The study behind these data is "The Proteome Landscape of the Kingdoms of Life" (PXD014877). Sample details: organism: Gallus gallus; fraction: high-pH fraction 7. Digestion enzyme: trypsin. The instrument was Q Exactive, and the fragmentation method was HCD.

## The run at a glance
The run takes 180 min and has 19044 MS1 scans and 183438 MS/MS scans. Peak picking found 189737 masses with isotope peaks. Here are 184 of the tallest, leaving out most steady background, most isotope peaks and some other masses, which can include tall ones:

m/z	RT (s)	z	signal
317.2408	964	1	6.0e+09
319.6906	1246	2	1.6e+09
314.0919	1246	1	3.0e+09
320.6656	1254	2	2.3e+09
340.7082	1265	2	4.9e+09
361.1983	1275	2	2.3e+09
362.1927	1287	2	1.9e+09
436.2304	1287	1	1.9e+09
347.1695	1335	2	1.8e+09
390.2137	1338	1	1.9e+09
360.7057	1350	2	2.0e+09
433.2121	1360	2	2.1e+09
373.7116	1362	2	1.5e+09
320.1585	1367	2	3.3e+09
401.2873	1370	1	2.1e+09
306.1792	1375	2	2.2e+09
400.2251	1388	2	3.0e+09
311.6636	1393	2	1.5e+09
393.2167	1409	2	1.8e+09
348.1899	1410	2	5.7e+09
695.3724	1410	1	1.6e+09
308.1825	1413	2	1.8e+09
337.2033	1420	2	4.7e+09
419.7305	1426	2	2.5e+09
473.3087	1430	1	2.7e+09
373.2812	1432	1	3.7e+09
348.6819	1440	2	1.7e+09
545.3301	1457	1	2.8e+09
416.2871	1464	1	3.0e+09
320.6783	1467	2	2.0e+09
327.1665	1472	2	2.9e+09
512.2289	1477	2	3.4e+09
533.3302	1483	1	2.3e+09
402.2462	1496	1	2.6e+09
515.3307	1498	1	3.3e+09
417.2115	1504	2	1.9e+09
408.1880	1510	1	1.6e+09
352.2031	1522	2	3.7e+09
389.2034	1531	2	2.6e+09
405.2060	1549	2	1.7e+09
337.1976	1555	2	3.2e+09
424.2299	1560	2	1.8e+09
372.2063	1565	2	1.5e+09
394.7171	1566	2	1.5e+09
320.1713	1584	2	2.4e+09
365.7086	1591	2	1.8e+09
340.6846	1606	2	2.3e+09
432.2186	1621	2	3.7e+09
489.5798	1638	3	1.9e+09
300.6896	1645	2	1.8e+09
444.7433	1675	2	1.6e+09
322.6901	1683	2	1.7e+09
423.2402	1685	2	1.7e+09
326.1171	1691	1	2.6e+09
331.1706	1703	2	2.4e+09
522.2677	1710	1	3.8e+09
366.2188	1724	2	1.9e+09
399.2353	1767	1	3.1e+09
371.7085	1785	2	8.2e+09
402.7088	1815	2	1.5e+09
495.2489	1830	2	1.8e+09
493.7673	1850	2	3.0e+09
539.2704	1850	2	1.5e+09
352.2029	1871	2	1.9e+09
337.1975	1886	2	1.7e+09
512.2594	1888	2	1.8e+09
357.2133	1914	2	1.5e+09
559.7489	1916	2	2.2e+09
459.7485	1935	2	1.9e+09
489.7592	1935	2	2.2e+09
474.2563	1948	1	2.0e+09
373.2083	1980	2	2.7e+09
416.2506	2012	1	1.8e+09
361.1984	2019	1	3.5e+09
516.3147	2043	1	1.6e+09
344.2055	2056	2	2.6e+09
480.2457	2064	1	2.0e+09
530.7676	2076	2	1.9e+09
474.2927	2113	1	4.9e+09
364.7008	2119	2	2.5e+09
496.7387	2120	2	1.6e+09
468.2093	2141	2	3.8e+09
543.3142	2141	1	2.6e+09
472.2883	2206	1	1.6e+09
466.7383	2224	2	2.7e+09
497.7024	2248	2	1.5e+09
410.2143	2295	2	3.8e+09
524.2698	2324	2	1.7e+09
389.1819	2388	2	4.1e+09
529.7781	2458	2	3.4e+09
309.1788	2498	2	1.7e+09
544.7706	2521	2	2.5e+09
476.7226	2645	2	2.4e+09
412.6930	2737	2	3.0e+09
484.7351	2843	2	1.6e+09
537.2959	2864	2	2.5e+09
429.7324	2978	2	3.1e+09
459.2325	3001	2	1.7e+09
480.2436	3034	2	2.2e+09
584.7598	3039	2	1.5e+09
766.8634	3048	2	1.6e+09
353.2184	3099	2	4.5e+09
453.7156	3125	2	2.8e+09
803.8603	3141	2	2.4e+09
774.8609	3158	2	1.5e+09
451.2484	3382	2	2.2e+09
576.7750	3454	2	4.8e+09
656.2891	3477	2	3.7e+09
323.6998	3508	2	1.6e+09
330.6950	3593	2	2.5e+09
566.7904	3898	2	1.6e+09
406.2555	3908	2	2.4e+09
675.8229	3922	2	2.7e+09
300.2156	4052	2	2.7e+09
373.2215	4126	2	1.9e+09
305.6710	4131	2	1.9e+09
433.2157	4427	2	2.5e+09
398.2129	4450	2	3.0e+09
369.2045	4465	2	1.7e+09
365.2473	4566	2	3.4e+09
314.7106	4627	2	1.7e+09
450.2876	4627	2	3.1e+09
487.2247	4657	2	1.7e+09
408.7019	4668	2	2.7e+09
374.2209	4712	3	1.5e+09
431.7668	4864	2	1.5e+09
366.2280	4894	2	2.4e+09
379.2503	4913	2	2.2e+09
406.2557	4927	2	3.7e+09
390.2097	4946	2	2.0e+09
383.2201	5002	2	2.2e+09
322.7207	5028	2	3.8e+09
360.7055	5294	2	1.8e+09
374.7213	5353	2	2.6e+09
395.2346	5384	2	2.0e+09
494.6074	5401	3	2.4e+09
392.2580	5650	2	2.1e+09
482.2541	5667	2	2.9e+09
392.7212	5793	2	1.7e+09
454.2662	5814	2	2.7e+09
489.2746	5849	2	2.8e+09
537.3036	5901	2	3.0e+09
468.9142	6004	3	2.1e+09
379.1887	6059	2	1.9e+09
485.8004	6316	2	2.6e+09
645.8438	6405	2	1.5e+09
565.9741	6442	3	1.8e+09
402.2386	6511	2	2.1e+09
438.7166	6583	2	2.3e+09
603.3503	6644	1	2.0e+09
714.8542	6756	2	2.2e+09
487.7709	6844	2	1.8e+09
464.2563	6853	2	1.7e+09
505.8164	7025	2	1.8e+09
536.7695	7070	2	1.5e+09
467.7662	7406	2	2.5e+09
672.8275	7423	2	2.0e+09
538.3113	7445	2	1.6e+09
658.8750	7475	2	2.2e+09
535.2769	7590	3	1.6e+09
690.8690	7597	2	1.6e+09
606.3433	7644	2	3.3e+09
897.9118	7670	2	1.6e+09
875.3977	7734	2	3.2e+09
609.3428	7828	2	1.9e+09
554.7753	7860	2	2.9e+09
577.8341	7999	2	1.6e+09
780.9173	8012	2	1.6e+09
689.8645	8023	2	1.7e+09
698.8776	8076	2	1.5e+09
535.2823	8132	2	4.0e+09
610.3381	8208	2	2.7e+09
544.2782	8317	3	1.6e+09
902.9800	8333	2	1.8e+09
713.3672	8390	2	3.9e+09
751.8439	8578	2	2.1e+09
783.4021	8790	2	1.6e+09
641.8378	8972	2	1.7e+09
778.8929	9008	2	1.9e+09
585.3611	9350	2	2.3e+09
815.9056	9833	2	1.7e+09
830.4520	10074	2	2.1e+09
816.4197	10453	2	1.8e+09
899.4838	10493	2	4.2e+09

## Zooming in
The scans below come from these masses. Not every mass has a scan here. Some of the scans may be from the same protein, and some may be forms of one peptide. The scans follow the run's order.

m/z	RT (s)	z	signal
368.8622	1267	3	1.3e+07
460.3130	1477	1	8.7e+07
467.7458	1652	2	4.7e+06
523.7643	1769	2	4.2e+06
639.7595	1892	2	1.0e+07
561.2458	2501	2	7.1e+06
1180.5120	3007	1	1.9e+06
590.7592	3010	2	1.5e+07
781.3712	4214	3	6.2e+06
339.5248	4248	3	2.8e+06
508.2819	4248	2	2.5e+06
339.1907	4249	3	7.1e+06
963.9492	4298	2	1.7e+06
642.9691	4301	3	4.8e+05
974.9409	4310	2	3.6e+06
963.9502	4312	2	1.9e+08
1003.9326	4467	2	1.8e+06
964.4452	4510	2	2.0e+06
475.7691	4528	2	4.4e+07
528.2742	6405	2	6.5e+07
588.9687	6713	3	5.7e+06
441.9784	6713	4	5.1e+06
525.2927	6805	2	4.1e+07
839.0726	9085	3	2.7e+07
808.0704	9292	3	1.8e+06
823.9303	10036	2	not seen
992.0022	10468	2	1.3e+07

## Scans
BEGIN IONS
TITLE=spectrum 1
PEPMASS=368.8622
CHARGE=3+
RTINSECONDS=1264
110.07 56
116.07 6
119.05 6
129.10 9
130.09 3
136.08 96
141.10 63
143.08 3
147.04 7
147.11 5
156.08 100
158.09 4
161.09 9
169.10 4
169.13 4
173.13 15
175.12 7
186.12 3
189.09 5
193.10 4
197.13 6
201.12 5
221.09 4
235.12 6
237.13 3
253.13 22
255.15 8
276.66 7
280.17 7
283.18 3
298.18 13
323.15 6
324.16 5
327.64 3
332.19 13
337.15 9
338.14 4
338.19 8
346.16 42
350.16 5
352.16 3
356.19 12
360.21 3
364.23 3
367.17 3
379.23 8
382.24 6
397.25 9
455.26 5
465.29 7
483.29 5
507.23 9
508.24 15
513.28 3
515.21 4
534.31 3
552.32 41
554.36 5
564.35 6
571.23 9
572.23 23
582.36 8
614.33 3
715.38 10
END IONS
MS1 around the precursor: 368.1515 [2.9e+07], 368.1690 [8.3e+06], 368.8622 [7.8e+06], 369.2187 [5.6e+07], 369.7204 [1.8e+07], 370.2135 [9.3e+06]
Possible peptides:
1. TSTVTTAHASK at M+1 - about even, 55%
From: Ral GTPase-activating protein subunit beta (RALGAPB, R4GK99), if the peptide is right
Fragment matches: {"imm. H": 110.07, "y_7+": 715.38, "a_2+": 161.09, "y_1-H2O+": 129.10, "b_2+": 189.09, "y_1+": 147.11, "y_1-NH3+": 130.09, "y_6+": 614.33, "y_5+": 513.28}

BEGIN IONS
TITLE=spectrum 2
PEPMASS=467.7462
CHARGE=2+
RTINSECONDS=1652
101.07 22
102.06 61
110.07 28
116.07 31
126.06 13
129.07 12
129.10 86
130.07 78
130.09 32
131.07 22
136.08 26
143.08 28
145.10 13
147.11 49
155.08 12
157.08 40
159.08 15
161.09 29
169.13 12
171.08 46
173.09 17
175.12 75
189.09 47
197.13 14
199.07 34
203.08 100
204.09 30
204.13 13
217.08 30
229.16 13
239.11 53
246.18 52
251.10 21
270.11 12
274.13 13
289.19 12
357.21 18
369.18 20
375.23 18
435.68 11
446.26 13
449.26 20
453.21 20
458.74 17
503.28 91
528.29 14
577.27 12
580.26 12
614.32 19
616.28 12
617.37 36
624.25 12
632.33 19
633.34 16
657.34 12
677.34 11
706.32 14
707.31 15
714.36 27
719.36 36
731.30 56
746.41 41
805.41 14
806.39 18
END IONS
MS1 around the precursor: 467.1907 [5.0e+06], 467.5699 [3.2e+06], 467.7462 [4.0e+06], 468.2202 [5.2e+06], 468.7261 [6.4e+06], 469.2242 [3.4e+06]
Possible peptides:
1. KSSEQEVK - almost certain, 98%
From: Ral GTPase-activating protein subunit beta (RALGAPB, R4GK99)
Fragment matches: {"y_4+": 503.28, "y_1-H2O+": 129.10, "imm. E": 102.06, "y_2+": 246.18, "y_1+": 147.11, "y_6+": 719.36, "y_1-NH3+": 130.09, "imm. Q": 101.07, "y_5+": 632.33, "y_5-H2O+": 614.32, "y_7+": 806.39, "y_3+": 375.23, "y_3-H2O+": 357.21, "precursor-H2O++": 458.74, "y_2-NH3+": 229.16}

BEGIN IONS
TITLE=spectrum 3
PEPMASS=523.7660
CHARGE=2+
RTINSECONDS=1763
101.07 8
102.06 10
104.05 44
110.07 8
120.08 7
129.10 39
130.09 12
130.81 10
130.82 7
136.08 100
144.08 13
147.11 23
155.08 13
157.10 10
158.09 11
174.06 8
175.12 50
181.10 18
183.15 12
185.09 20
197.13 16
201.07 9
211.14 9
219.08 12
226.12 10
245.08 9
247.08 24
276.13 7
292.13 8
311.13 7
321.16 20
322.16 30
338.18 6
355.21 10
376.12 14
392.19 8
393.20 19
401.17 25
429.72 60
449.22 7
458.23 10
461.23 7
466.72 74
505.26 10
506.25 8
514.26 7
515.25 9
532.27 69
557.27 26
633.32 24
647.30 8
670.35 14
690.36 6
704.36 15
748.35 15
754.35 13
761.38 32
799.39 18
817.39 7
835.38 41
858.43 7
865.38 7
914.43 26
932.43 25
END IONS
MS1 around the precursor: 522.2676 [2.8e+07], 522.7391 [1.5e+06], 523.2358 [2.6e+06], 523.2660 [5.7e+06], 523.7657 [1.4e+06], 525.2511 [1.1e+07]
Possible peptides:
1. IPSTDPSSNK at M+1 - almost certain, 99%
From: Squalene synthase (FDFT1, A0A8V0Y4C3)
Fragment matches: {"y_9++": 466.72, "y_5+": 532.27, "y_8+": 835.38, "y_1-H2O+": 129.10, "y_9-H2O+": 914.43, "y_9+": 932.43, "internal PSTD": 401.17, "y_1+": 147.11, "y_7+": 748.35, "a_2+": 183.15, "y_1-NH3+": 130.09, "b_2+": 211.14, "y_5-NH3+": 515.25, "y_6+": 647.30, "b_5+": 514.26}

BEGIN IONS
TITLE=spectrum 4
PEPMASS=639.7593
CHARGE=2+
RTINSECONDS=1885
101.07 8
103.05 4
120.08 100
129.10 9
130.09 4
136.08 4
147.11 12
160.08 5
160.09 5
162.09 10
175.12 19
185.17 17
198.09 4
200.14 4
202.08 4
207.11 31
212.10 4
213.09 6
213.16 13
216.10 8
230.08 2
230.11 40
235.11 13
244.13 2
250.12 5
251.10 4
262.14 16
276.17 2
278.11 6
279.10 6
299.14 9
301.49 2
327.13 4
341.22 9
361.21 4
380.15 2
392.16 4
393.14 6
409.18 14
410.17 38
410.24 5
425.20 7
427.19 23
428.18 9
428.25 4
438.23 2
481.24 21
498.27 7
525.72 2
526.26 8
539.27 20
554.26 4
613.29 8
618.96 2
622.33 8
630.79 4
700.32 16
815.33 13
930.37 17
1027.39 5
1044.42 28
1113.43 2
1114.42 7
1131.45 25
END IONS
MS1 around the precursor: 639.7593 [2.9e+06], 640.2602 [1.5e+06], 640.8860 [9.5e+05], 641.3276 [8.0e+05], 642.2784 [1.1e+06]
Possible peptides:
1. FSNDDSSTYDK - almost certain, 99%
From: Ral GTPase-activating protein subunit beta (RALGAPB, R4GK99)
Fragment matches: {"imm. F": 120.08, "a_2+": 207.11, "y_9+": 1044.42, "y_10+": 1131.45, "y_8+": 930.37, "y_2+": 262.14, "y_6+": 700.32, "y_7+": 815.33, "b_2+": 235.11, "y_1+": 147.11, "y_1-H2O+": 129.10, "y_4+": 526.26, "y_5+": 613.29, "y_3+": 425.20, "internal YD": 279.10, "y_9-NH3+": 1027.39, "internal SN": 202.08, "y_1-NH3+": 130.09, "imm. Y": 136.08, "internal YD-CO": 251.10, "internal TYD": 380.15, "internal ND": 230.08, "y_2-H2O+": 244.13, "y_10-H2O+": 1113.43}

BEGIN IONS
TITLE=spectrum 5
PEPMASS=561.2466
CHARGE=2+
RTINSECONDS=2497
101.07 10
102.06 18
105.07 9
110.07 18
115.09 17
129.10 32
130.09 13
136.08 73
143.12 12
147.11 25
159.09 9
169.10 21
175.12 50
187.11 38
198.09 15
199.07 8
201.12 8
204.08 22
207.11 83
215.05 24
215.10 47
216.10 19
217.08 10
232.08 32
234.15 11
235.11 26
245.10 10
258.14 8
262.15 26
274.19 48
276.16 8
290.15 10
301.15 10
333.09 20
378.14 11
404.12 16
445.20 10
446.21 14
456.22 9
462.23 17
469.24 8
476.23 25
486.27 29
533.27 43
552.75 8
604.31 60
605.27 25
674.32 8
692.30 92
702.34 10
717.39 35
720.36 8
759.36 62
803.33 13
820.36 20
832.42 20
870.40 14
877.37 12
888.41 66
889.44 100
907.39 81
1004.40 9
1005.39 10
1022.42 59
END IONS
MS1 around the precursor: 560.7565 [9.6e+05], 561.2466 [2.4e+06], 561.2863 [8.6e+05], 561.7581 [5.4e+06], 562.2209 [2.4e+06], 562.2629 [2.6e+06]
Possible peptides:
1. VDSQSEWDR - almost certain, 99%
From: Squalene synthase (FDFT1, A0A8V0Y4C3)
Fragment matches: {"y_5+": 692.30, "y_7+": 907.39, "y_8+": 1022.42, "y_1+": 175.12, "b_2+": 215.10, "a_2+": 187.11, "y_4+": 605.27, "y_3+": 476.23, "y_6+": 820.36, "imm. E": 102.06, "y_6-NH3+": 803.33, "y_2+": 290.15, "y_7-H2O++": 445.20, "y_8-NH3+": 1005.39, "imm. Q": 101.07, "imm. W": 159.09, "y_8-H2O+": 1004.40}
Looks chimeric with: AC[+57.0215]GDLAAAESR/2 at m/z 560.76, with b_2+ 232.08, y_2+ 262.15, b_4+ 404.12, y_4+ 462.23, y_5+ 533.27, y_6+ 604.31, y_7+ 717.39, y_8+ 832.42, y_9+ 889.44

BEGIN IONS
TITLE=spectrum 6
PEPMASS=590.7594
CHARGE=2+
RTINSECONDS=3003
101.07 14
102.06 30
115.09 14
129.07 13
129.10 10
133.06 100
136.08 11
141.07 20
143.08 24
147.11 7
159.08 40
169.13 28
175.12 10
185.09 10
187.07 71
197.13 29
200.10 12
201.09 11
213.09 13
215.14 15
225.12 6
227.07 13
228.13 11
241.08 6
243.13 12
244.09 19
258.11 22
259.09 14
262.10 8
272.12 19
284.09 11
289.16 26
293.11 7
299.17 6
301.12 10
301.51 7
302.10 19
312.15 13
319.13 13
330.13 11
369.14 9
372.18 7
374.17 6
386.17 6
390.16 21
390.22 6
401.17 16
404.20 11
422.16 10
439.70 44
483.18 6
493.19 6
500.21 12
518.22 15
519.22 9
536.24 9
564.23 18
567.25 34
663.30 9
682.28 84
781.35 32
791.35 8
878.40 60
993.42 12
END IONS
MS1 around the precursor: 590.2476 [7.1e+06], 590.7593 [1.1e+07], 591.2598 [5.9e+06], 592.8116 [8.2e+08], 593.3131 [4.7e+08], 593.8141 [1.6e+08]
Possible peptides:
1. AAEEYVQAGEN - almost certain, 99%
From: Squalene synthase (FDFT1, A0A8V0Y4C3)
Fragment matches: {"y_1+": 133.06, "imm. E": 102.06, "b_2+": 143.08, "internal AGE": 258.11, "y_4+": 390.16, "y_3-NH3+": 302.10, "b_3+": 272.12, "y_2-H2O+": 244.09, "b_5+": 564.23, "b_4+": 401.17, "y_5+": 518.22, "imm. Q": 101.07, "a_2+": 115.09, "y_3+": 319.13, "y_5-H2O+": 500.21, "imm. Y": 136.08, "internal AEE": 330.13, "y_3-H2O+": 301.12, "internal EEY": 422.16, "a_5+": 536.24, "b_6+": 663.30, "b_7+": 791.35, "y_2+": 262.10, "internal QAGE": 386.17, "internal VQA": 299.17, "internal AEEY": 493.19}
Looks chimeric with: GEDPVDYDGGR/2 at m/z 590.25, with y_1+ 175.12, b_2+ 187.07, y_3+ 289.16, y_5+ 567.25, y_6+ 682.28, y_7+ 781.35, y_8+ 878.40

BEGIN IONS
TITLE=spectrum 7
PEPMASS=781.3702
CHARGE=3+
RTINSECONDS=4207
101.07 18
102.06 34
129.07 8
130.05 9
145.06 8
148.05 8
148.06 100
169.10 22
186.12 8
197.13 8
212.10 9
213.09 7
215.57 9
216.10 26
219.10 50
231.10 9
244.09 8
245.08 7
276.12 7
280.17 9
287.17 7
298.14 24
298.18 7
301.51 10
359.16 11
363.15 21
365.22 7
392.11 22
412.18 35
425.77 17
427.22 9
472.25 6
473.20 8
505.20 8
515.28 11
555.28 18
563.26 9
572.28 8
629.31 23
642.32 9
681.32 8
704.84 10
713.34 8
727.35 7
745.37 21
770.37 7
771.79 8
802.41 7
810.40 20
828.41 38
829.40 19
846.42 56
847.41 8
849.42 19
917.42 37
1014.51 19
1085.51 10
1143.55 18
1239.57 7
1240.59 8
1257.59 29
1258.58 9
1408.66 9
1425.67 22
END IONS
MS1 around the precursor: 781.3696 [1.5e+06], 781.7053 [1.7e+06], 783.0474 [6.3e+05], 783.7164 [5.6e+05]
Possible peptides:
1. ETK[+57.0215]VTETPAENPAPVTEQSGAE - more likely than not, 70%
From: Rous sarcoma virus transcription enhancer factor II (Q90650), if the peptide is right
Fragment matches: {"y_1+": 148.06, "b_7+": 846.42, "y_2+": 219.10, "b_7-H2O+": 828.41, "y_9+": 917.42, "internal PAEN": 412.18, "a_1+": 102.06, "b_11+": 1257.59, "internal QS": 216.10, "internal PAE": 298.14, "b_11++": 629.31, "internal PA": 169.10, "b_13+": 1425.67, "b_6+": 745.37, "y_4+": 363.15, "b_7-NH3+": 829.40, "b_9+": 1014.51, "imm. Q": 101.07, "internal PVTEQ": 555.28, "b_10+": 1143.55, "b_4+": 515.28, "internal TEQ": 359.16, "y_11+": 1085.51, "b_13-NH3++": 704.84, "internal PVT-H2O": 280.17, "internal NP": 212.10, "b_13-NH3+": 1408.66, "y_1-H2O+": 130.05, "b_2+": 231.10, "internal PVTE": 427.22, "internal SG": 145.06, "internal PV": 197.13, "b_13++": 713.34, "y_5-H2O+": 473.20, "internal GA": 129.07, "internal EN": 244.09, "b_11-NH3+": 1240.59, "b_10++": 572.28, "b_15-H2O++": 802.41, "b_11-H2O+": 1239.57, "b_2-H2O+": 213.09, "internal PAPV": 365.22, "internal TK[+57.0215]": 287.17, "y_3+": 276.12, "b_6-H2O+": 727.35, "internal PVT": 298.18, "b_8++": 472.25}

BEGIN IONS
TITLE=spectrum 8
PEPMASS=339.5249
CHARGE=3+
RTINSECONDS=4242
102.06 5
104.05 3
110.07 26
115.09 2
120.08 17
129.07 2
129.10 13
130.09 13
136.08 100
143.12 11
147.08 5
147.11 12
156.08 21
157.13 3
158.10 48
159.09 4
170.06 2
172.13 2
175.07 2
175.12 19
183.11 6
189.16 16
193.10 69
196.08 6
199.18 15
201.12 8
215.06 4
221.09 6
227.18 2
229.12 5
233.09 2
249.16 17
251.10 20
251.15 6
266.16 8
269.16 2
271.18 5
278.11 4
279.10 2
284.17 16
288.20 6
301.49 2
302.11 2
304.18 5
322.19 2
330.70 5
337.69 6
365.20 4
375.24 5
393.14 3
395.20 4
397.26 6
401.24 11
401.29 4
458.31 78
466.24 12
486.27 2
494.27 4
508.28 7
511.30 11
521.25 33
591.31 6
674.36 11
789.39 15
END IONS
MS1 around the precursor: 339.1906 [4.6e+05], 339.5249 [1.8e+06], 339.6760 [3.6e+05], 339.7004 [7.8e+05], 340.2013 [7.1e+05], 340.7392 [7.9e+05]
Possible peptides:
1. LLDYNLHK at M+1 - almost certain, 99%
From: Protein canopy homolog 3 (CNPY3, A0A8V0Z9Y3)
Fragment matches: {"imm. Y": 136.08, "imm. H": 110.07, "y_2+": 284.17, "a_2+": 199.18, "y_6+": 789.39, "y_1-NH3+": 130.09, "y_1-H2O+": 129.10, "y_1+": 147.11, "y_5+": 674.36, "y_4+": 511.30, "y_2-H2O+": 266.16, "precursor++": 508.28, "y_3+": 397.26, "y_5++": 337.69, "y_6++": 395.20, "internal NLH": 365.20, "y_4-NH3+": 494.27, "internal DYN": 393.14, "b_2+": 227.18, "y_7+++": 301.49}

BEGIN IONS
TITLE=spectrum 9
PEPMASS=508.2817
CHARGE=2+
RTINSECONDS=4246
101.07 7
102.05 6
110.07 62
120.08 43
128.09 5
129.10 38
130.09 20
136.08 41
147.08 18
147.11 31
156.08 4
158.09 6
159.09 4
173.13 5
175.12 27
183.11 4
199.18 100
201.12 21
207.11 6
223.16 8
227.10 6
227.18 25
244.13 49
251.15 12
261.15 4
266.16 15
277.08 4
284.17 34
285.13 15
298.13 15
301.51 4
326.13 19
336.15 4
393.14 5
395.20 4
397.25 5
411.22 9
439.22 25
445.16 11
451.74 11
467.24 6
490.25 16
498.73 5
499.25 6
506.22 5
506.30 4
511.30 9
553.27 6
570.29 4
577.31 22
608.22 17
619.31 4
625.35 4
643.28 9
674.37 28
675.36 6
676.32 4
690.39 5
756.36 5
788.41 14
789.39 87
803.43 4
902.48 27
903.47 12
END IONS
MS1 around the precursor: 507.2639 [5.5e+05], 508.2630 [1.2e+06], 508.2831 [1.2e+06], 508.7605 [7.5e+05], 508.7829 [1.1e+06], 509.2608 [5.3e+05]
Possible peptides:
1. LLDYNLHK - almost certain, 99%
From: Protein canopy homolog 3 (CNPY3, A0A8V0Z9Y3)
Fragment matches: {"a_2+": 199.18, "y_6+": 789.39, "imm. H": 110.07, "imm. Y": 136.08, "y_1-H2O+": 129.10, "y_2+": 284.17, "y_1+": 147.11, "y_5+": 674.37, "y_7+": 902.48, "b_2+": 227.18, "y_1-NH3+": 130.09, "y_2-H2O+": 266.16, "internal LH": 251.15, "y_7++": 451.74, "y_4+": 511.30, "internal LH-CO": 223.16, "y_3+": 397.25, "b_5+": 619.31, "y_6++": 395.20}

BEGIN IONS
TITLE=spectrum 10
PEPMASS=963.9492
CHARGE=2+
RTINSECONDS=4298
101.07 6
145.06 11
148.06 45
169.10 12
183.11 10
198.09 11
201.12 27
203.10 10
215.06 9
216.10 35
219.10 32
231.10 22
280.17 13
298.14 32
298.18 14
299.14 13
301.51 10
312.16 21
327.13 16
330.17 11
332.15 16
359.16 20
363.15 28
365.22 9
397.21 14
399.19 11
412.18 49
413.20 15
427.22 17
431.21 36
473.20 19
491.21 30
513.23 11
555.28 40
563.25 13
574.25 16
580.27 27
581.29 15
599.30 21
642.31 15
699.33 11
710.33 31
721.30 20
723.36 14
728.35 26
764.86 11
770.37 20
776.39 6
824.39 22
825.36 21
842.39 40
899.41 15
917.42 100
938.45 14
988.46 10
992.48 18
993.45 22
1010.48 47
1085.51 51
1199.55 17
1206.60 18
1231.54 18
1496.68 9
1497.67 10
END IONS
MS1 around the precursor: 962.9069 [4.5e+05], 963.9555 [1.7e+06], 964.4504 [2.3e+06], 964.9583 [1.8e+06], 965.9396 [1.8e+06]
Possible peptides:
1. VTETPAENPAPVTEQSGAE - almost certain, 99%
From: Rous sarcoma virus transcription enhancer factor II (Q90650)
Fragment matches: {"y_9+": 917.42, "y_11+": 1085.51, "internal PAEN": 412.18, "b_10+": 1010.48, "y_1+": 148.06, "internal PVTEQ": 555.28, "b_8+": 842.39, "b_4+": 431.21, "internal QS": 216.10, "y_2+": 219.10, "internal PAE": 298.14, "b_7-H2O+": 710.33, "y_5+": 491.21, "y_4+": 363.15, "b_2+": 201.12, "internal PAENPA": 580.27, "b_7+": 728.35, "internal TE": 231.10, "b_10-NH3+": 993.45, "b_8-H2O+": 824.39, "b_3-H2O+": 312.16, "b_6+": 599.30, "b_8-NH3+": 825.36, "internal TEQ": 359.16, "y_7+": 721.30, "y_5-H2O+": 473.20, "b_10-H2O+": 992.48, "b_12+": 1206.60, "y_12+": 1199.55, "internal PVTE": 427.22, "internal TET": 332.15, "internal PVTEQS": 642.31, "y_9-H2O+": 899.41, "b_4-H2O+": 413.20, "b_6-H2O+": 581.29, "internal PVT": 298.18, "internal PVT-H2O": 280.17, "internal PA": 169.10, "b_3+": 330.17, "internal QS-H2O": 198.09, "internal ETPA": 399.19, "internal SG": 145.06, "y_10+": 988.46, "internal TE-CO": 203.10, "b_2-H2O+": 183.11, "y_15+": 1496.68, "internal PAPV": 365.22, "imm. Q": 101.07}

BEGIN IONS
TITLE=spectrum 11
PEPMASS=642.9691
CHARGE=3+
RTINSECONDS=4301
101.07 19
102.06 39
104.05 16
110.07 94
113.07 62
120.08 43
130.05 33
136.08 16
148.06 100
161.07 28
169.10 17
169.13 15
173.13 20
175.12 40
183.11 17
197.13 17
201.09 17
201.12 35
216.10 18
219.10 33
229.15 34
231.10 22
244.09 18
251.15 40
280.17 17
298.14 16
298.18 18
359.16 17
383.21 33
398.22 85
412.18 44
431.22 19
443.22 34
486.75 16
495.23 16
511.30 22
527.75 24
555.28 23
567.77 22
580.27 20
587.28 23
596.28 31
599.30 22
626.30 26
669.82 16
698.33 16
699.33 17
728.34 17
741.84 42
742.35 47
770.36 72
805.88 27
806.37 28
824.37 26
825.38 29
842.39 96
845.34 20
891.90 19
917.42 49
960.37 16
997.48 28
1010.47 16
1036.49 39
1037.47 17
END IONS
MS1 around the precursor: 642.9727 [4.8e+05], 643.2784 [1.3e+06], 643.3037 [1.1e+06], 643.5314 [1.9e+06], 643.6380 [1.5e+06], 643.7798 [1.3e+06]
The same neutral mass as scan 10, in a different charge state and at about the same time. Recurring here: scan 10's b_4+, b_6+, b_7+, b_8+, b_10+, y_1+, y_2+ and y_9+.
Possible peptides:
1. VTETPAENPAPVTEQSGAE - highly likely, 90%
From: Rous sarcoma virus transcription enhancer factor II (Q90650)
Fragment matches: {"y_1+": 148.06, "b_8+": 842.39, "y_9+": 917.42, "internal PAEN": 412.18, "imm. E": 102.06, "b_2+": 201.12, "y_2+": 219.10, "y_1-H2O+": 130.05, "b_8-H2O+": 824.37, "internal PVTEQ": 555.28, "b_6+": 599.30, "internal PAENPA": 580.27, "a_2+": 173.13, "imm. Q": 101.07, "b_4+": 431.22, "internal PVT": 298.18, "internal SGA": 216.10, "internal PVT-H2O": 280.17, "y_2-H2O+": 201.09, "b_7+": 728.34, "b_2-H2O+": 183.11, "internal TEQ": 359.16, "internal PAE": 298.14, "b_10+": 1010.47}

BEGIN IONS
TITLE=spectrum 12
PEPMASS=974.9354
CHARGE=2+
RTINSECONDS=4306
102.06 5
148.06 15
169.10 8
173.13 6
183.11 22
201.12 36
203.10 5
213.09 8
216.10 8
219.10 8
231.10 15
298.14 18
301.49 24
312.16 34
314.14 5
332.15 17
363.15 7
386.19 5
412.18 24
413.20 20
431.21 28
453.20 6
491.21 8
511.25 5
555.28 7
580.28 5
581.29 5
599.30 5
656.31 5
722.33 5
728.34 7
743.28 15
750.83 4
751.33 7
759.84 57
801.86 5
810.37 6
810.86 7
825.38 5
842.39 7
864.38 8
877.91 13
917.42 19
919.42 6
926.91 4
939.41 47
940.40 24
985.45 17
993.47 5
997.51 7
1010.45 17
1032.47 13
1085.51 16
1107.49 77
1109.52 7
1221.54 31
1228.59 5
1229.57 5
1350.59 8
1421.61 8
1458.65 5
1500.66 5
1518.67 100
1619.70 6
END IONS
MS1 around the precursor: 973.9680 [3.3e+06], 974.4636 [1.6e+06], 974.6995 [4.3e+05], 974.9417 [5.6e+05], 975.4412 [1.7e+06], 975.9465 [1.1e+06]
Against scan 11, the neutral mass is about 21.97 Da heavier. Shared peaks include scan 11's b_2+, b_4+, b_6+, b_7+, b_8+, y_1+ and y_2+. Moved by the same mass: scan 11's y_9+ to 939.41.
Possible peptides:
1. VTETPAENPAPVTEQSGAE with a sodium ion in place of a proton (+21.982 Da) (unlocalised) - highly likely, 90%
From: Rous sarcoma virus transcription enhancer factor II (Q90650)
Fragment matches: {"y_15+": 1518.67, "y_11+": 1107.49, "y_9+": 939.41, "b_2+": 201.12, "b_3-H2O+": 312.16, "y_12+": 1221.54, "b_4+": 431.21, "internal PAEN": 412.18, "b_2-H2O+": 183.11, "b_4-H2O+": 413.20, "internal PAE": 298.14, "internal TET": 332.15, "y_10+": 1010.45, "internal TE": 231.10, "y_1+": 148.06, "y_7+": 743.28, "internal TE-H2O": 213.09, "y_14+": 1421.61, "y_13+": 1350.59, "internal QS": 216.10, "internal PA": 169.10, "y_2+": 219.10, "y_5+": 491.21, "b_8+": 842.39, "b_7+": 728.34, "y_4+": 363.15, "a_2+": 173.13, "y_16+": 1619.70, "internal TET-H2O": 314.14, "b_14+": 1458.65, "internal PAENPA": 580.28, "b_10-NH3+": 993.47, "imm. E": 102.06, "y_15-H2O+": 1500.66, "b_6-H2O+": 581.29, "internal TE-CO": 203.10, "b_6+": 599.30}

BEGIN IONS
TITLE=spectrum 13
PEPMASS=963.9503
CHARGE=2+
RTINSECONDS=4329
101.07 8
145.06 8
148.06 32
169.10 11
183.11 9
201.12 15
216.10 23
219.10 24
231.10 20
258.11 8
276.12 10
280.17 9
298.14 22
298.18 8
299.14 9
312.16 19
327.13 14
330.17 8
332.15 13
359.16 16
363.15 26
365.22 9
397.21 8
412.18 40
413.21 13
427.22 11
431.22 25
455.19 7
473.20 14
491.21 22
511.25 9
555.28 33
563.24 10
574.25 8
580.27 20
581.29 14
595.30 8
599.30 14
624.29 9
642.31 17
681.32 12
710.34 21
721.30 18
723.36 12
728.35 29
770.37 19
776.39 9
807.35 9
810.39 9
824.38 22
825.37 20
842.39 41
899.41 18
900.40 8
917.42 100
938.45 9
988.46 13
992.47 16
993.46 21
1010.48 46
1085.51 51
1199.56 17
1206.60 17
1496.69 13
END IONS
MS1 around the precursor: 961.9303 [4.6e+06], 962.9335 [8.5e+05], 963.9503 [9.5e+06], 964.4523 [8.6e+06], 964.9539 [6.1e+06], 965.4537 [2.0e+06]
The same neutral mass as scan 11, in a different charge state and at about the same time. Recurring here: scan 11's b_4+, b_6+, b_7+, b_8+, b_10+, y_1+, y_2+ and y_9+.
Possible peptides:
1. VTETPAENPAPVTEQSGAE - almost certain, 99%
From: Rous sarcoma virus transcription enhancer factor II (Q90650)
Fragment matches: {"y_9+": 917.42, "y_11+": 1085.51, "b_10+": 1010.48, "b_8+": 842.39, "internal PAEN": 412.18, "internal PVTEQ": 555.28, "y_1+": 148.06, "b_7+": 728.35, "y_4+": 363.15, "b_4+": 431.22, "y_2+": 219.10, "internal QS": 216.10, "y_5+": 491.21, "b_8-H2O+": 824.38, "internal PAE": 298.14, "b_7-H2O+": 710.34, "b_10-NH3+": 993.46, "b_8-NH3+": 825.37, "internal PAENPA": 580.27, "internal TE": 231.10, "b_3-H2O+": 312.16, "y_7+": 721.30, "y_9-H2O+": 899.41, "y_12+": 1199.56, "b_12+": 1206.60, "internal PVTEQS": 642.31, "internal TEQ": 359.16, "b_10-H2O+": 992.47, "b_2+": 201.12, "b_6-H2O+": 581.29, "b_6+": 599.30, "y_5-H2O+": 473.20, "y_15+": 1496.69, "b_4-H2O+": 413.21, "y_10+": 988.46, "internal TET": 332.15, "internal PA": 169.10, "internal PVTE": 427.22, "y_3+": 276.12, "internal PVT-H2O": 280.17, "b_2-H2O+": 183.11, "internal PAPV": 365.22, "imm. Q": 101.07, "internal PVT": 298.18, "internal PAPVTE": 595.30, "y_9-NH3+": 900.40, "internal SG": 145.06, "b_3+": 330.17, "y_3-H2O+": 258.11}

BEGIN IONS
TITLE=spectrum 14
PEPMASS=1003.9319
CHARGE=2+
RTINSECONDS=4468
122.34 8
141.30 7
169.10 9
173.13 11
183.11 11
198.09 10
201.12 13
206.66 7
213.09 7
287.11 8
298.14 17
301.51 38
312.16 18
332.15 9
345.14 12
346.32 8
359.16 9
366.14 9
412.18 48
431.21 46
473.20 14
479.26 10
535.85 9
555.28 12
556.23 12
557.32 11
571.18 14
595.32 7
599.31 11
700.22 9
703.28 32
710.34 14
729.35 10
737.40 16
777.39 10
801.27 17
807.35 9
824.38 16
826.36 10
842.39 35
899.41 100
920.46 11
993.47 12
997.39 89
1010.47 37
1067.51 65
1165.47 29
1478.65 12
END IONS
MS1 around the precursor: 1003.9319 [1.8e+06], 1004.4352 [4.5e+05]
Relative to scan 13, the neutral mass is about 79.96 Da heavier. Shared peaks include that scan's b_2+, b_4+, b_6+, b_8+ and b_10+. Shifted by that mass: scan 13's y_5+ to 571.18, y_7+ to 801.27, y_9+ to 997.39, y_11+ to 1165.47.
Possible peptides:
1. VTETPAENPAPVTEQS[+79.9663]GAE - more likely than not, 75%
From: Rous sarcoma virus transcription enhancer factor II (Q90650), if the peptide is right
Fragment matches: {"y_9-H3PO4+": 899.41, "y_9+": 997.39, "y_11-H3PO4+": 1067.51, "internal PAEN": 412.18, "b_4+": 431.21, "b_10+": 1010.47, "b_8+": 842.39, "y_7-H3PO4+": 703.28, "y_11+": 1165.47, "b_3-H2O+": 312.16, "internal PAE": 298.14, "y_7+": 801.27, "b_8-H2O+": 824.38, "y_5+": 571.18, "b_7-H2O+": 710.34, "y_5-H3PO4+": 473.20, "b_2+": 201.12, "internal PVTEQ": 555.28, "y_4-H3PO4+": 345.14, "b_2-H2O+": 183.11, "b_6+": 599.31, "a_2+": 173.13, "y_6+": 700.22, "internal TEQ": 359.16, "internal TET": 332.15, "internal PA": 169.10}

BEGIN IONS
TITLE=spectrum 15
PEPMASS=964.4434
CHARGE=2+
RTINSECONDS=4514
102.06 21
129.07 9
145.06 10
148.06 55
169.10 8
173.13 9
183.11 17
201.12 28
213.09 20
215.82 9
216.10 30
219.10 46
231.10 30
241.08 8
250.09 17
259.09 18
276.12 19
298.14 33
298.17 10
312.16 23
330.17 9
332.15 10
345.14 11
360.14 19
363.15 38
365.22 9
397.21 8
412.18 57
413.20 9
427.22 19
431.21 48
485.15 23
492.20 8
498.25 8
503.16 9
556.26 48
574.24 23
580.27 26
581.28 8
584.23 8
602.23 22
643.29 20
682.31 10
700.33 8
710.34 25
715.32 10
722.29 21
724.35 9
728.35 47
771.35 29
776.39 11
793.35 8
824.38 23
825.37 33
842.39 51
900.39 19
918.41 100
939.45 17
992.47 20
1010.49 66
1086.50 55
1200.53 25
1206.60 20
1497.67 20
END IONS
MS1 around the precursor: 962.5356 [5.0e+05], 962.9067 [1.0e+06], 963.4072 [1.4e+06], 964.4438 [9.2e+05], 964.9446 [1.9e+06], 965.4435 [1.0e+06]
Compared with scan 13, this peptide measures about 0.99 Da heavier. Recurring here: scan 13's b_7+, b_8+, b_10+, b_12+, y_1+, y_2+, y_3+ and y_4+. Shifted by that mass: scan 13's y_5+ to 492.20, y_7+ to 722.29, y_9+ to 918.41, y_11+ to 1086.50, y_12+ to 1200.53.
Possible peptides:
1. VTETPAENPAPVTEQ[+0.9840]SGAE - almost certain, 98%
From: Rous sarcoma virus transcription enhancer factor II (Q90650)
Fragment matches: {"y_9+": 918.41, "b_10+": 1010.49, "internal PAEN": 412.18, "y_11+": 1086.50, "y_1+": 148.06, "b_8+": 842.39, "internal PVTEQ[+0.9840]": 556.26, "b_4+": 431.21, "b_7+": 728.35, "y_2+": 219.10, "y_4+": 363.15, "b_8-NH3+": 825.37, "internal PAE": 298.14, "internal SGA": 216.10, "internal TE": 231.10, "b_2+": 201.12, "internal PAENPA": 580.27, "b_7-H2O+": 710.34, "y_12+": 1200.53, "b_8-H2O+": 824.38, "b_3-H2O+": 312.16, "imm. E": 102.06, "y_7+": 722.29, "internal TE-H2O": 213.09, "y_15+": 1497.67, "b_12+": 1206.60, "internal PVTEQ[+0.9840]S": 643.29, "b_10-H2O+": 992.47, "y_3+": 276.12, "y_9-H2O+": 900.39, "internal TEQ[+0.9840]": 360.14, "internal PVTE": 427.22, "internal EQ[+0.9840]": 259.09, "b_2-H2O+": 183.11, "b_9+": 939.45, "y_4-H2O+": 345.14, "internal TET": 332.15, "internal SG": 145.06, "internal PVT": 298.17, "b_3+": 330.17, "a_2+": 173.13, "internal PAPV": 365.22, "internal GA": 129.07, "y_5+": 492.20, "internal EQ[+0.9840]-H2O": 241.08, "internal PA": 169.10}

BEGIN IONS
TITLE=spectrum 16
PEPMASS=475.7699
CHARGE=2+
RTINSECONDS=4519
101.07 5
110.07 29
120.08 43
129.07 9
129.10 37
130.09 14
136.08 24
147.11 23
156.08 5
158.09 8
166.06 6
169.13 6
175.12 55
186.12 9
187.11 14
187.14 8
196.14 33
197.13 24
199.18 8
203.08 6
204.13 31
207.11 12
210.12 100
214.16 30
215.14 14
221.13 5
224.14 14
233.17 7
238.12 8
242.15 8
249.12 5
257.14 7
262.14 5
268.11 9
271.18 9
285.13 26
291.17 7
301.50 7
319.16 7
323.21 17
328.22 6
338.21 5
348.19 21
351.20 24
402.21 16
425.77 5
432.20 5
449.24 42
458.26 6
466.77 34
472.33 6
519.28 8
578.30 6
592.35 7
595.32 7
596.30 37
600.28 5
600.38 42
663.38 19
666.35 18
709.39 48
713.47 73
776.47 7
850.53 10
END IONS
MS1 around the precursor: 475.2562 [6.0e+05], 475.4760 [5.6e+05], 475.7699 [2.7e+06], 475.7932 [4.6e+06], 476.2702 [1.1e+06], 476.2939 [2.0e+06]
Possible peptides:
1. QILFTGSGK - almost certain, 99%
From: Ribonuclease P/MRP subunit p25 like (RPP25L, A0A8V0Y2F2)
Fragment matches: {"y_7+": 709.39, "imm. F": 120.08, "y_5+": 449.24, "y_1-H2O+": 129.10, "y_6+": 596.30, "precursor-H2O++": 466.77, "y_2+": 204.13, "a_2+": 214.16, "y_1+": 147.11, "y_4+": 348.19, "y_1-NH3+": 130.09, "y_2-NH3+": 187.11, "b_2-H2O+": 224.14, "y_2-H2O+": 186.12, "b_2+": 242.15, "y_3+": 291.17, "y_6-H2O+": 578.30, "a_1+": 101.07, "b_3-NH3+": 338.21}

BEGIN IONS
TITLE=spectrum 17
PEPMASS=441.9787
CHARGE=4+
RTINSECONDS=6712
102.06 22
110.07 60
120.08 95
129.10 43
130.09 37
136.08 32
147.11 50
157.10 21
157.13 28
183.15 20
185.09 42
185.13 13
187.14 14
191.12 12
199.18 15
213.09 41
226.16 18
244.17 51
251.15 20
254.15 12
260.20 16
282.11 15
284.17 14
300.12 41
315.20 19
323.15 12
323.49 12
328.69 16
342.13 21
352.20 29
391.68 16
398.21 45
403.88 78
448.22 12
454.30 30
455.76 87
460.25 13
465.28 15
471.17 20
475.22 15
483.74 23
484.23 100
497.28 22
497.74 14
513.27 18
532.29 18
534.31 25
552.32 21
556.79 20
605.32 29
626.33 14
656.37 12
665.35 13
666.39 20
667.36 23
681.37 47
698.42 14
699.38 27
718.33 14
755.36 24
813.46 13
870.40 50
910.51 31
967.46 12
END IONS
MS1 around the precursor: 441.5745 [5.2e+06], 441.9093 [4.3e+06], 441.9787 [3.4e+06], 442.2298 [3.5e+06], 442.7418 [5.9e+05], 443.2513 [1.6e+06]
Possible peptides:
1. TIHLSFVPDEEVGGHK - almost certain, 99%
From: N-acyl-aliphatic-L-amino acid amidohydrolase (ACY1, A0A8V1AGV6)
Fragment matches: {"y_9++": 484.23, "imm. F": 120.08, "imm. H": 110.07, "y_1+": 147.11, "y_8+": 870.40, "b_6-H2O+": 681.37, "y_4+": 398.21, "y_1-H2O+": 129.10, "internal PD-CO": 185.09, "internal PD": 213.09, "y_1-NH3+": 130.09, "b_3+": 352.20, "b_6+": 699.38, "b_5-H2O+": 534.31, "y_7+": 755.36, "y_5+": 497.28, "imm. E": 102.06, "internal VG": 157.10, "b_5+": 552.32, "internal PDE": 342.13, "internal PDEE": 471.17, "internal IH": 251.15, "b_4+": 465.28, "y_9-H2O++": 475.22, "a_2+": 187.14, "y_6+": 626.33, "y_2+": 284.17, "y_9+++ isotope": 323.49, "y_9+++": 323.15}
Looks chimeric with: LPSDPFTHLAPK/3 at m/z 441.57, with y_2+ 244.17, y_3+ 315.20, y_6+ 666.39, y_7+ 813.46, y_8+ 910.51

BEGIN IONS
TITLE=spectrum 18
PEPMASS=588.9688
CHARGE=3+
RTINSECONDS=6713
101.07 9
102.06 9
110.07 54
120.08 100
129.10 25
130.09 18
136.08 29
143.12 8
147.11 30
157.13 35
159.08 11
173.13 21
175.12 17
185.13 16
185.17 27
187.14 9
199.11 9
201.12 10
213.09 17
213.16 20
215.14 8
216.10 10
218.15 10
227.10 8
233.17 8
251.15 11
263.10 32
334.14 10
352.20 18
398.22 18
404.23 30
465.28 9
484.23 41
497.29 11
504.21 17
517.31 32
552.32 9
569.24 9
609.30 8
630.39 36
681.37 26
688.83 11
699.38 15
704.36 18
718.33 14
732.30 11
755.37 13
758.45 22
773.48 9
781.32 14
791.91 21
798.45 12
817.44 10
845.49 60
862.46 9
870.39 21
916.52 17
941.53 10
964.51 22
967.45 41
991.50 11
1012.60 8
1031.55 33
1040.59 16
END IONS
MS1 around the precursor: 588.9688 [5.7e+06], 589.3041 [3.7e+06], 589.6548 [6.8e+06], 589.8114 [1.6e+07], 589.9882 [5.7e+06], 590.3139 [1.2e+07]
Same neutral mass as scan 17, in a different charge state and at about the same time. The peaks in common include that scan's b_5+, b_6+, y_1+, y_4+, y_5+, y_7+, y_8+ and y_9++.
Possible peptides:
1. TIHLSFVPDEEVGGHK - almost certain, 99%
From: N-acyl-aliphatic-L-amino acid amidohydrolase (ACY1, A0A8V1AGV6)
Fragment matches: {"imm. F": 120.08, "imm. H": 110.07, "y_9+": 967.45, "y_9++": 484.23, "y_1+": 147.11, "b_6-H2O+": 681.37, "y_1-H2O+": 129.10, "y_8+": 870.39, "y_1-NH3+": 130.09, "b_3+": 352.20, "y_4+": 398.22, "b_6+": 699.38, "y_7+": 755.37, "b_7+": 798.45, "y_5+": 497.29, "imm. E": 102.06, "b_5+": 552.32, "b_4+": 465.28, "a_2+": 187.14, "b_2+": 215.14, "y_6-NH3+": 609.30}

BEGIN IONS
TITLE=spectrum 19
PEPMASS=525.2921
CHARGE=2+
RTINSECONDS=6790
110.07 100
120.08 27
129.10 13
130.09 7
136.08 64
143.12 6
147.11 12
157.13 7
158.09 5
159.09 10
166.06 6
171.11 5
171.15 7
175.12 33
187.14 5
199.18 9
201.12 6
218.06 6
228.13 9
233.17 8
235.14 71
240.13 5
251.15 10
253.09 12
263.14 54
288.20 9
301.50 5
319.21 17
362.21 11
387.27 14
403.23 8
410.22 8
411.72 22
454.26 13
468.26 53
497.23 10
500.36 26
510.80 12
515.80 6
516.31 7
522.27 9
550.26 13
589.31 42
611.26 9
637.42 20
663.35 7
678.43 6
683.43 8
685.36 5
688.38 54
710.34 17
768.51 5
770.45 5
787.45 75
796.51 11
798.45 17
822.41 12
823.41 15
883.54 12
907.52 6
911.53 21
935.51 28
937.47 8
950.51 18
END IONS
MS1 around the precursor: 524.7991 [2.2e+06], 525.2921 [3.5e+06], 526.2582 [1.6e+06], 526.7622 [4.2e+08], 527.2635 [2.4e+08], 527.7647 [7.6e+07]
Possible peptides:
1. VYVVWVER - almost certain, 99%
From: Ral GTPase-activating protein subunit beta (RALGAPB, R4GK99)
Fragment matches: {"y_6+": 787.45, "a_2+": 235.14, "imm. Y": 136.08, "y_5+": 688.38, "b_2+": 263.14, "y_4+": 589.31, "y_1+": 175.12, "y_7+": 950.51, "b_3+": 362.21, "imm. W": 159.09, "y_3+": 403.23, "y_1-NH3+": 158.09}

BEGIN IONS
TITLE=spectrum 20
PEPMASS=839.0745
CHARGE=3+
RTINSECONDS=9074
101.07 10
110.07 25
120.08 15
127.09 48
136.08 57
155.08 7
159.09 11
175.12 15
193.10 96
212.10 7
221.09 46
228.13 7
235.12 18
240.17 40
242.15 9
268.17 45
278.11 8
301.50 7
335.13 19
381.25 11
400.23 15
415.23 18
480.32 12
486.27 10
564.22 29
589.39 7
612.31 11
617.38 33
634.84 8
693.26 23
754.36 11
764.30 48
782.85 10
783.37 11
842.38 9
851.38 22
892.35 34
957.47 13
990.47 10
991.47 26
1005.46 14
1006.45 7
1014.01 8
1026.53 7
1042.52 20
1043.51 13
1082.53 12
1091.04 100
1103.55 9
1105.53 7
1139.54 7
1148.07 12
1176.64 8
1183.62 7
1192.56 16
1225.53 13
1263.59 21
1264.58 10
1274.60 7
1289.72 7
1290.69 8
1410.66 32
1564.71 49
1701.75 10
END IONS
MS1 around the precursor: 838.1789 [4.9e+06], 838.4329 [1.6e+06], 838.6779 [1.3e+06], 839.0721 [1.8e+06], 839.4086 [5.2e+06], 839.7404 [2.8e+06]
Possible peptides:
1. GYNPGLLVHPELGYLQAEGC[+57.0215]GDR - almost certain, 99%
From: Nuclear factor NF-kappa-B p105 subunit (NFKB1, Q04861)
Fragment matches: {"y_20++": 1091.04, "a_2+": 193.10, "imm. Y": 136.08, "y_14+": 1564.71, "y_7+": 764.30, "internal PG-CO": 127.09, "b_2+": 221.09, "internal PGL": 268.17, "y_8+": 892.35, "internal PGLLVH": 617.38, "y_5+": 564.22, "imm. H": 110.07, "y_6+": 693.26, "y_15++": 851.38, "y_19++": 1042.52, "b_3+": 335.13, "internal HP": 235.12, "y_1+": 175.12, "y_9+": 1005.46, "y_11+": 1225.53, "y_17++": 957.47, "internal PGLLV": 480.32, "y_21++": 1148.07, "y_20-NH3++": 1082.53, "internal PGLL": 381.25, "imm. Q": 101.07, "y_15+": 1701.75, "y_14++": 782.85, "y_15-H2O++": 842.38, "internal LQ": 242.15, "y_18++": 1014.01, "b_12+": 1290.69, "internal YN": 278.11, "y_21-NH3++": 1139.54, "internal PG": 155.08, "internal NP": 212.10}

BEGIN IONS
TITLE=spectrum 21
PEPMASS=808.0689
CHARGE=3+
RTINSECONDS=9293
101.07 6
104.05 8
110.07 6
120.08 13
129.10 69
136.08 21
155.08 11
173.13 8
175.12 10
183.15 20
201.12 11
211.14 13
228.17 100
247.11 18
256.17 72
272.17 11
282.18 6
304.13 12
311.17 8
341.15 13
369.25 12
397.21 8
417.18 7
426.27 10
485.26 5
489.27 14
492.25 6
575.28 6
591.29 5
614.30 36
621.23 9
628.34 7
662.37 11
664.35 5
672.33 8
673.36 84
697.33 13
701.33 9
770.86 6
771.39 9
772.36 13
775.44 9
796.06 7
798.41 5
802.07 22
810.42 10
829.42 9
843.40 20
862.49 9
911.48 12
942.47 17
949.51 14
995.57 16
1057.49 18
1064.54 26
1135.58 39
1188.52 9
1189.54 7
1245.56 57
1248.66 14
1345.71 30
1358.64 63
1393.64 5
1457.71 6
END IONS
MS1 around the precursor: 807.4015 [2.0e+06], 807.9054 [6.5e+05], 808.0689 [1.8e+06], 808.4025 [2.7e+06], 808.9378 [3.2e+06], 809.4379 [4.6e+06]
Possible peptides:
1. QPSLTLELFPN[+0.9840]HTDNLNPSQR - less likely, 15%
2. QPSLTLELFPNHTDNLN[+0.9840]PSQR - less likely, 5%
3. QPSLTLELFPNHTDN[+0.9840]LNPSQR - less likely, 5%
Too few site-determining ions to place the modification firmly.
From: Ral GTPase-activating protein subunit beta (RALGAPB, R4GK99), if the peptide is right
Fragment matches (top candidate): {"precursor-H2O+++": 802.07, "imm. F": 120.08, "y_12++": 697.33, "y_1+": 175.12, "y_7-H2O+": 810.42, "imm. H": 110.07, "a_1+": 101.07, "y_13++": 770.86, "y_12+": 1393.64, "y_10++": 591.29}

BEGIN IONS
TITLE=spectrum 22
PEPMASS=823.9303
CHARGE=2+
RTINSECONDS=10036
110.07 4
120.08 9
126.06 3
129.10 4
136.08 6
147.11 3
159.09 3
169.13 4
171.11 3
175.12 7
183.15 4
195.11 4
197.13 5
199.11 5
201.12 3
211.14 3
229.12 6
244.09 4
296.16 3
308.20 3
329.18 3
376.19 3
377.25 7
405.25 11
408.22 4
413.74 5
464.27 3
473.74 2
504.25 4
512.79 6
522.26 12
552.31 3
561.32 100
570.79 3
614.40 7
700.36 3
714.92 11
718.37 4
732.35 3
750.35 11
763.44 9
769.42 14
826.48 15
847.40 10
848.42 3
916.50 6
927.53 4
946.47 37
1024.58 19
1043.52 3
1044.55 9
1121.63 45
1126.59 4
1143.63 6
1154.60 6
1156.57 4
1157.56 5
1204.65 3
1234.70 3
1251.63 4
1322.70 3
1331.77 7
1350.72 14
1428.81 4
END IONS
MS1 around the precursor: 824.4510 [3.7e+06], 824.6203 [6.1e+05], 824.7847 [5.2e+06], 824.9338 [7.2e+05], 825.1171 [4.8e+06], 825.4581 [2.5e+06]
Possible peptides:
1. AGDLFVQFPPSELAR - highly likely, 90%
From: TBC1 domain family member 20 (TBC1D20, Q96BZ9, Homo sapiens)
Fragment matches: {"y_7+": 769.42, "imm. F": 120.08, "y_9+": 1044.55, "y_1+": 175.12, "y_8+": 916.50, "y_10+": 1143.63, "b_5+": 504.25, "y_10-NH3+": 1126.59, "b_3+": 244.09}
Looks chimeric with: VPPPPETPMPPPLPPTPDQVIVR/3 at m/z 824.46, with b_2+ 197.13, y_5+ 614.40, b_7+ 718.37, y_7+ 826.48, y_8+ 927.53, b_9+ 946.47, y_9+ 1024.58, b_10+ 1043.52, y_10+ 1121.63, y_12+ 1331.77, b_13+ 1350.72

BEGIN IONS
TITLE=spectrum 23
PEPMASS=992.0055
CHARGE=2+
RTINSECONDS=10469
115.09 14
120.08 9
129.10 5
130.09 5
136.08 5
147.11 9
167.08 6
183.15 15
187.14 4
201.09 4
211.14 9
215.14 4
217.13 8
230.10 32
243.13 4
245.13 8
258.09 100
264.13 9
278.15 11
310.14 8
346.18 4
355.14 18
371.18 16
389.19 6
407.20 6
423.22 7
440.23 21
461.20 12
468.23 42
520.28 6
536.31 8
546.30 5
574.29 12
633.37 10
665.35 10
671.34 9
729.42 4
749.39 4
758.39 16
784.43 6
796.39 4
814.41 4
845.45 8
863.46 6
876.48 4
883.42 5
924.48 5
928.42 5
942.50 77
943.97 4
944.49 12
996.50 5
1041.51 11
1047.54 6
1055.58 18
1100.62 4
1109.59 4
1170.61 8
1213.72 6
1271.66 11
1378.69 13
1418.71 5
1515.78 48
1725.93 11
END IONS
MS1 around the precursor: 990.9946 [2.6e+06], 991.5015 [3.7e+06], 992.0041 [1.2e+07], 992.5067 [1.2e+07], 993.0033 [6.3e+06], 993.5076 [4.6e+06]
Possible peptides:
1. PC[+57.0215]PLPFTDLPPDIIEMK - almost certain, 99%
From: Ribonuclease P/MRP subunit p25 like (RPP25L, A0A8V0Y2F2)
Fragment matches: {"b_2+": 258.09, "y_8+": 942.50, "y_13+": 1515.78, "b_4+": 468.23, "a_2+": 230.10, "a_4+": 440.23, "b_3+": 355.14, "y_9+": 1055.58, "internal C[+57.0215]PL": 371.18, "y_13++": 758.39, "internal PL-CO": 183.15, "internal PFTDL": 574.29, "internal PFTD": 461.20, "y_2+": 278.15, "y_11+": 1271.66, "b_9+": 1041.51, "y_15+": 1725.93, "y_5+": 633.37, "internal PPDIIE": 665.35, "internal PL": 211.14, "internal PLPFTD": 671.34, "y_1+": 147.11, "imm. F": 120.08, "internal PF": 245.13, "internal PF-CO": 217.13, "y_7+": 845.45, "internal PPDII": 536.31, "y_10+": 1170.61, "internal PPD": 310.14, "internal DLPP": 423.22, "y_15++": 863.46, "y_4+": 520.28, "y_3-H2O+": 389.19, "y_3+": 407.20, "y_1-H2O+": 129.10, "y_8-H2O+": 924.48, "y_1-NH3+": 130.09, "b_8+": 928.42, "internal PFT": 346.18, "y_13-H2O++": 749.39, "internal IE": 243.13, "internal IE-CO": 215.14}

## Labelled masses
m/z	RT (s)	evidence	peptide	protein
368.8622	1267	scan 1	TSTVTTAHASK at M+1 (uncertain)	RALGAPB, if the peptide is right
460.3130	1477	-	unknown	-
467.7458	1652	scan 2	KSSEQEVK	RALGAPB
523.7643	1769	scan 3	IPSTDPSSNK at M+1	FDFT1
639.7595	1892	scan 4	FSNDDSSTYDK	RALGAPB
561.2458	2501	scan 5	VDSQSEWDR	FDFT1
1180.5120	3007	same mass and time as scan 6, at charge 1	AAEEYVQAGEN	FDFT1
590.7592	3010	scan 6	AAEEYVQAGEN	FDFT1
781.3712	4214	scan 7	ETK[+57.0215]VTETPAENPAPVTEQSGAE (uncertain)	Rous sarcoma virus transcription enhancer factor II (Q90650), if the peptide is right
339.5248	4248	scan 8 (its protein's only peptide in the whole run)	LLDYNLHK at M+1	CNPY3 (rests on one peptide)
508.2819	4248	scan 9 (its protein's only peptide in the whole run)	LLDYNLHK	CNPY3 (rests on one peptide)
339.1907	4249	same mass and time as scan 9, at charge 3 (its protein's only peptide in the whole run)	LLDYNLHK	CNPY3 (rests on one peptide)
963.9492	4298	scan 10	VTETPAENPAPVTEQSGAE	Rous sarcoma virus transcription enhancer factor II (Q90650)
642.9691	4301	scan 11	VTETPAENPAPVTEQSGAE	Rous sarcoma virus transcription enhancer factor II (Q90650)
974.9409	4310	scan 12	VTETPAENPAPVTEQSGAE with a sodium ion in place of a proton (+21.982 Da) (unlocalised)	Rous sarcoma virus transcription enhancer factor II (Q90650)
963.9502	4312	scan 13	VTETPAENPAPVTEQSGAE	Rous sarcoma virus transcription enhancer factor II (Q90650)
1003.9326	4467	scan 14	VTETPAENPAPVTEQS[+79.9663]GAE (uncertain)	Rous sarcoma virus transcription enhancer factor II (Q90650), if the peptide is right
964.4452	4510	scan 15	VTETPAENPAPVTEQ[+0.9840]SGAE	Rous sarcoma virus transcription enhancer factor II (Q90650)
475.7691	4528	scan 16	QILFTGSGK	RPP25L
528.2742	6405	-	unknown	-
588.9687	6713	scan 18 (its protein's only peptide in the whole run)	TIHLSFVPDEEVGGHK	ACY1 (rests on one peptide)
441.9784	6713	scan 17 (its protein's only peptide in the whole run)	TIHLSFVPDEEVGGHK	ACY1 (rests on one peptide)
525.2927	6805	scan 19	VYVVWVER	RALGAPB
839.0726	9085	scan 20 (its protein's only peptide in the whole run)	GYNPGLLVHPELGYLQAEGC[+57.0215]GDR	NFKB1 (rests on one peptide)
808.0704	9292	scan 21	QPSLTLELFPN[+0.9840]HTDNLNPSQR (only a guess)	RALGAPB, if the peptide is right
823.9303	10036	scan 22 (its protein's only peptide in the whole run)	AGDLFVQFPPSELAR	TBC1D20 (rests on one peptide)
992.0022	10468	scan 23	PC[+57.0215]PLPFTDLPPDIIEMK	RPP25L

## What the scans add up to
- Scans 2, 4 and 19: 3 peptides of Ral GTPase-activating protein subunit beta (RALGAPB, R4GK99). These scans cover residues 652-662, 886-893 and 1356-1363 of its 1507 residues. Scans 1 and 21 may belong here too.
- Scans 3, 5 and 6: 3 peptides of Squalene synthase (FDFT1, A0A8V0Y4C3). These scans cover residues 195-203, 382-391 and 440-450 of its 450 residues.
- Scans 16 and 23: 2 peptides of Ribonuclease P/MRP subunit p25 like (RPP25L, A0A8V0Y2F2). These scans cover residues 13-29 and 54-62 of its 203 residues.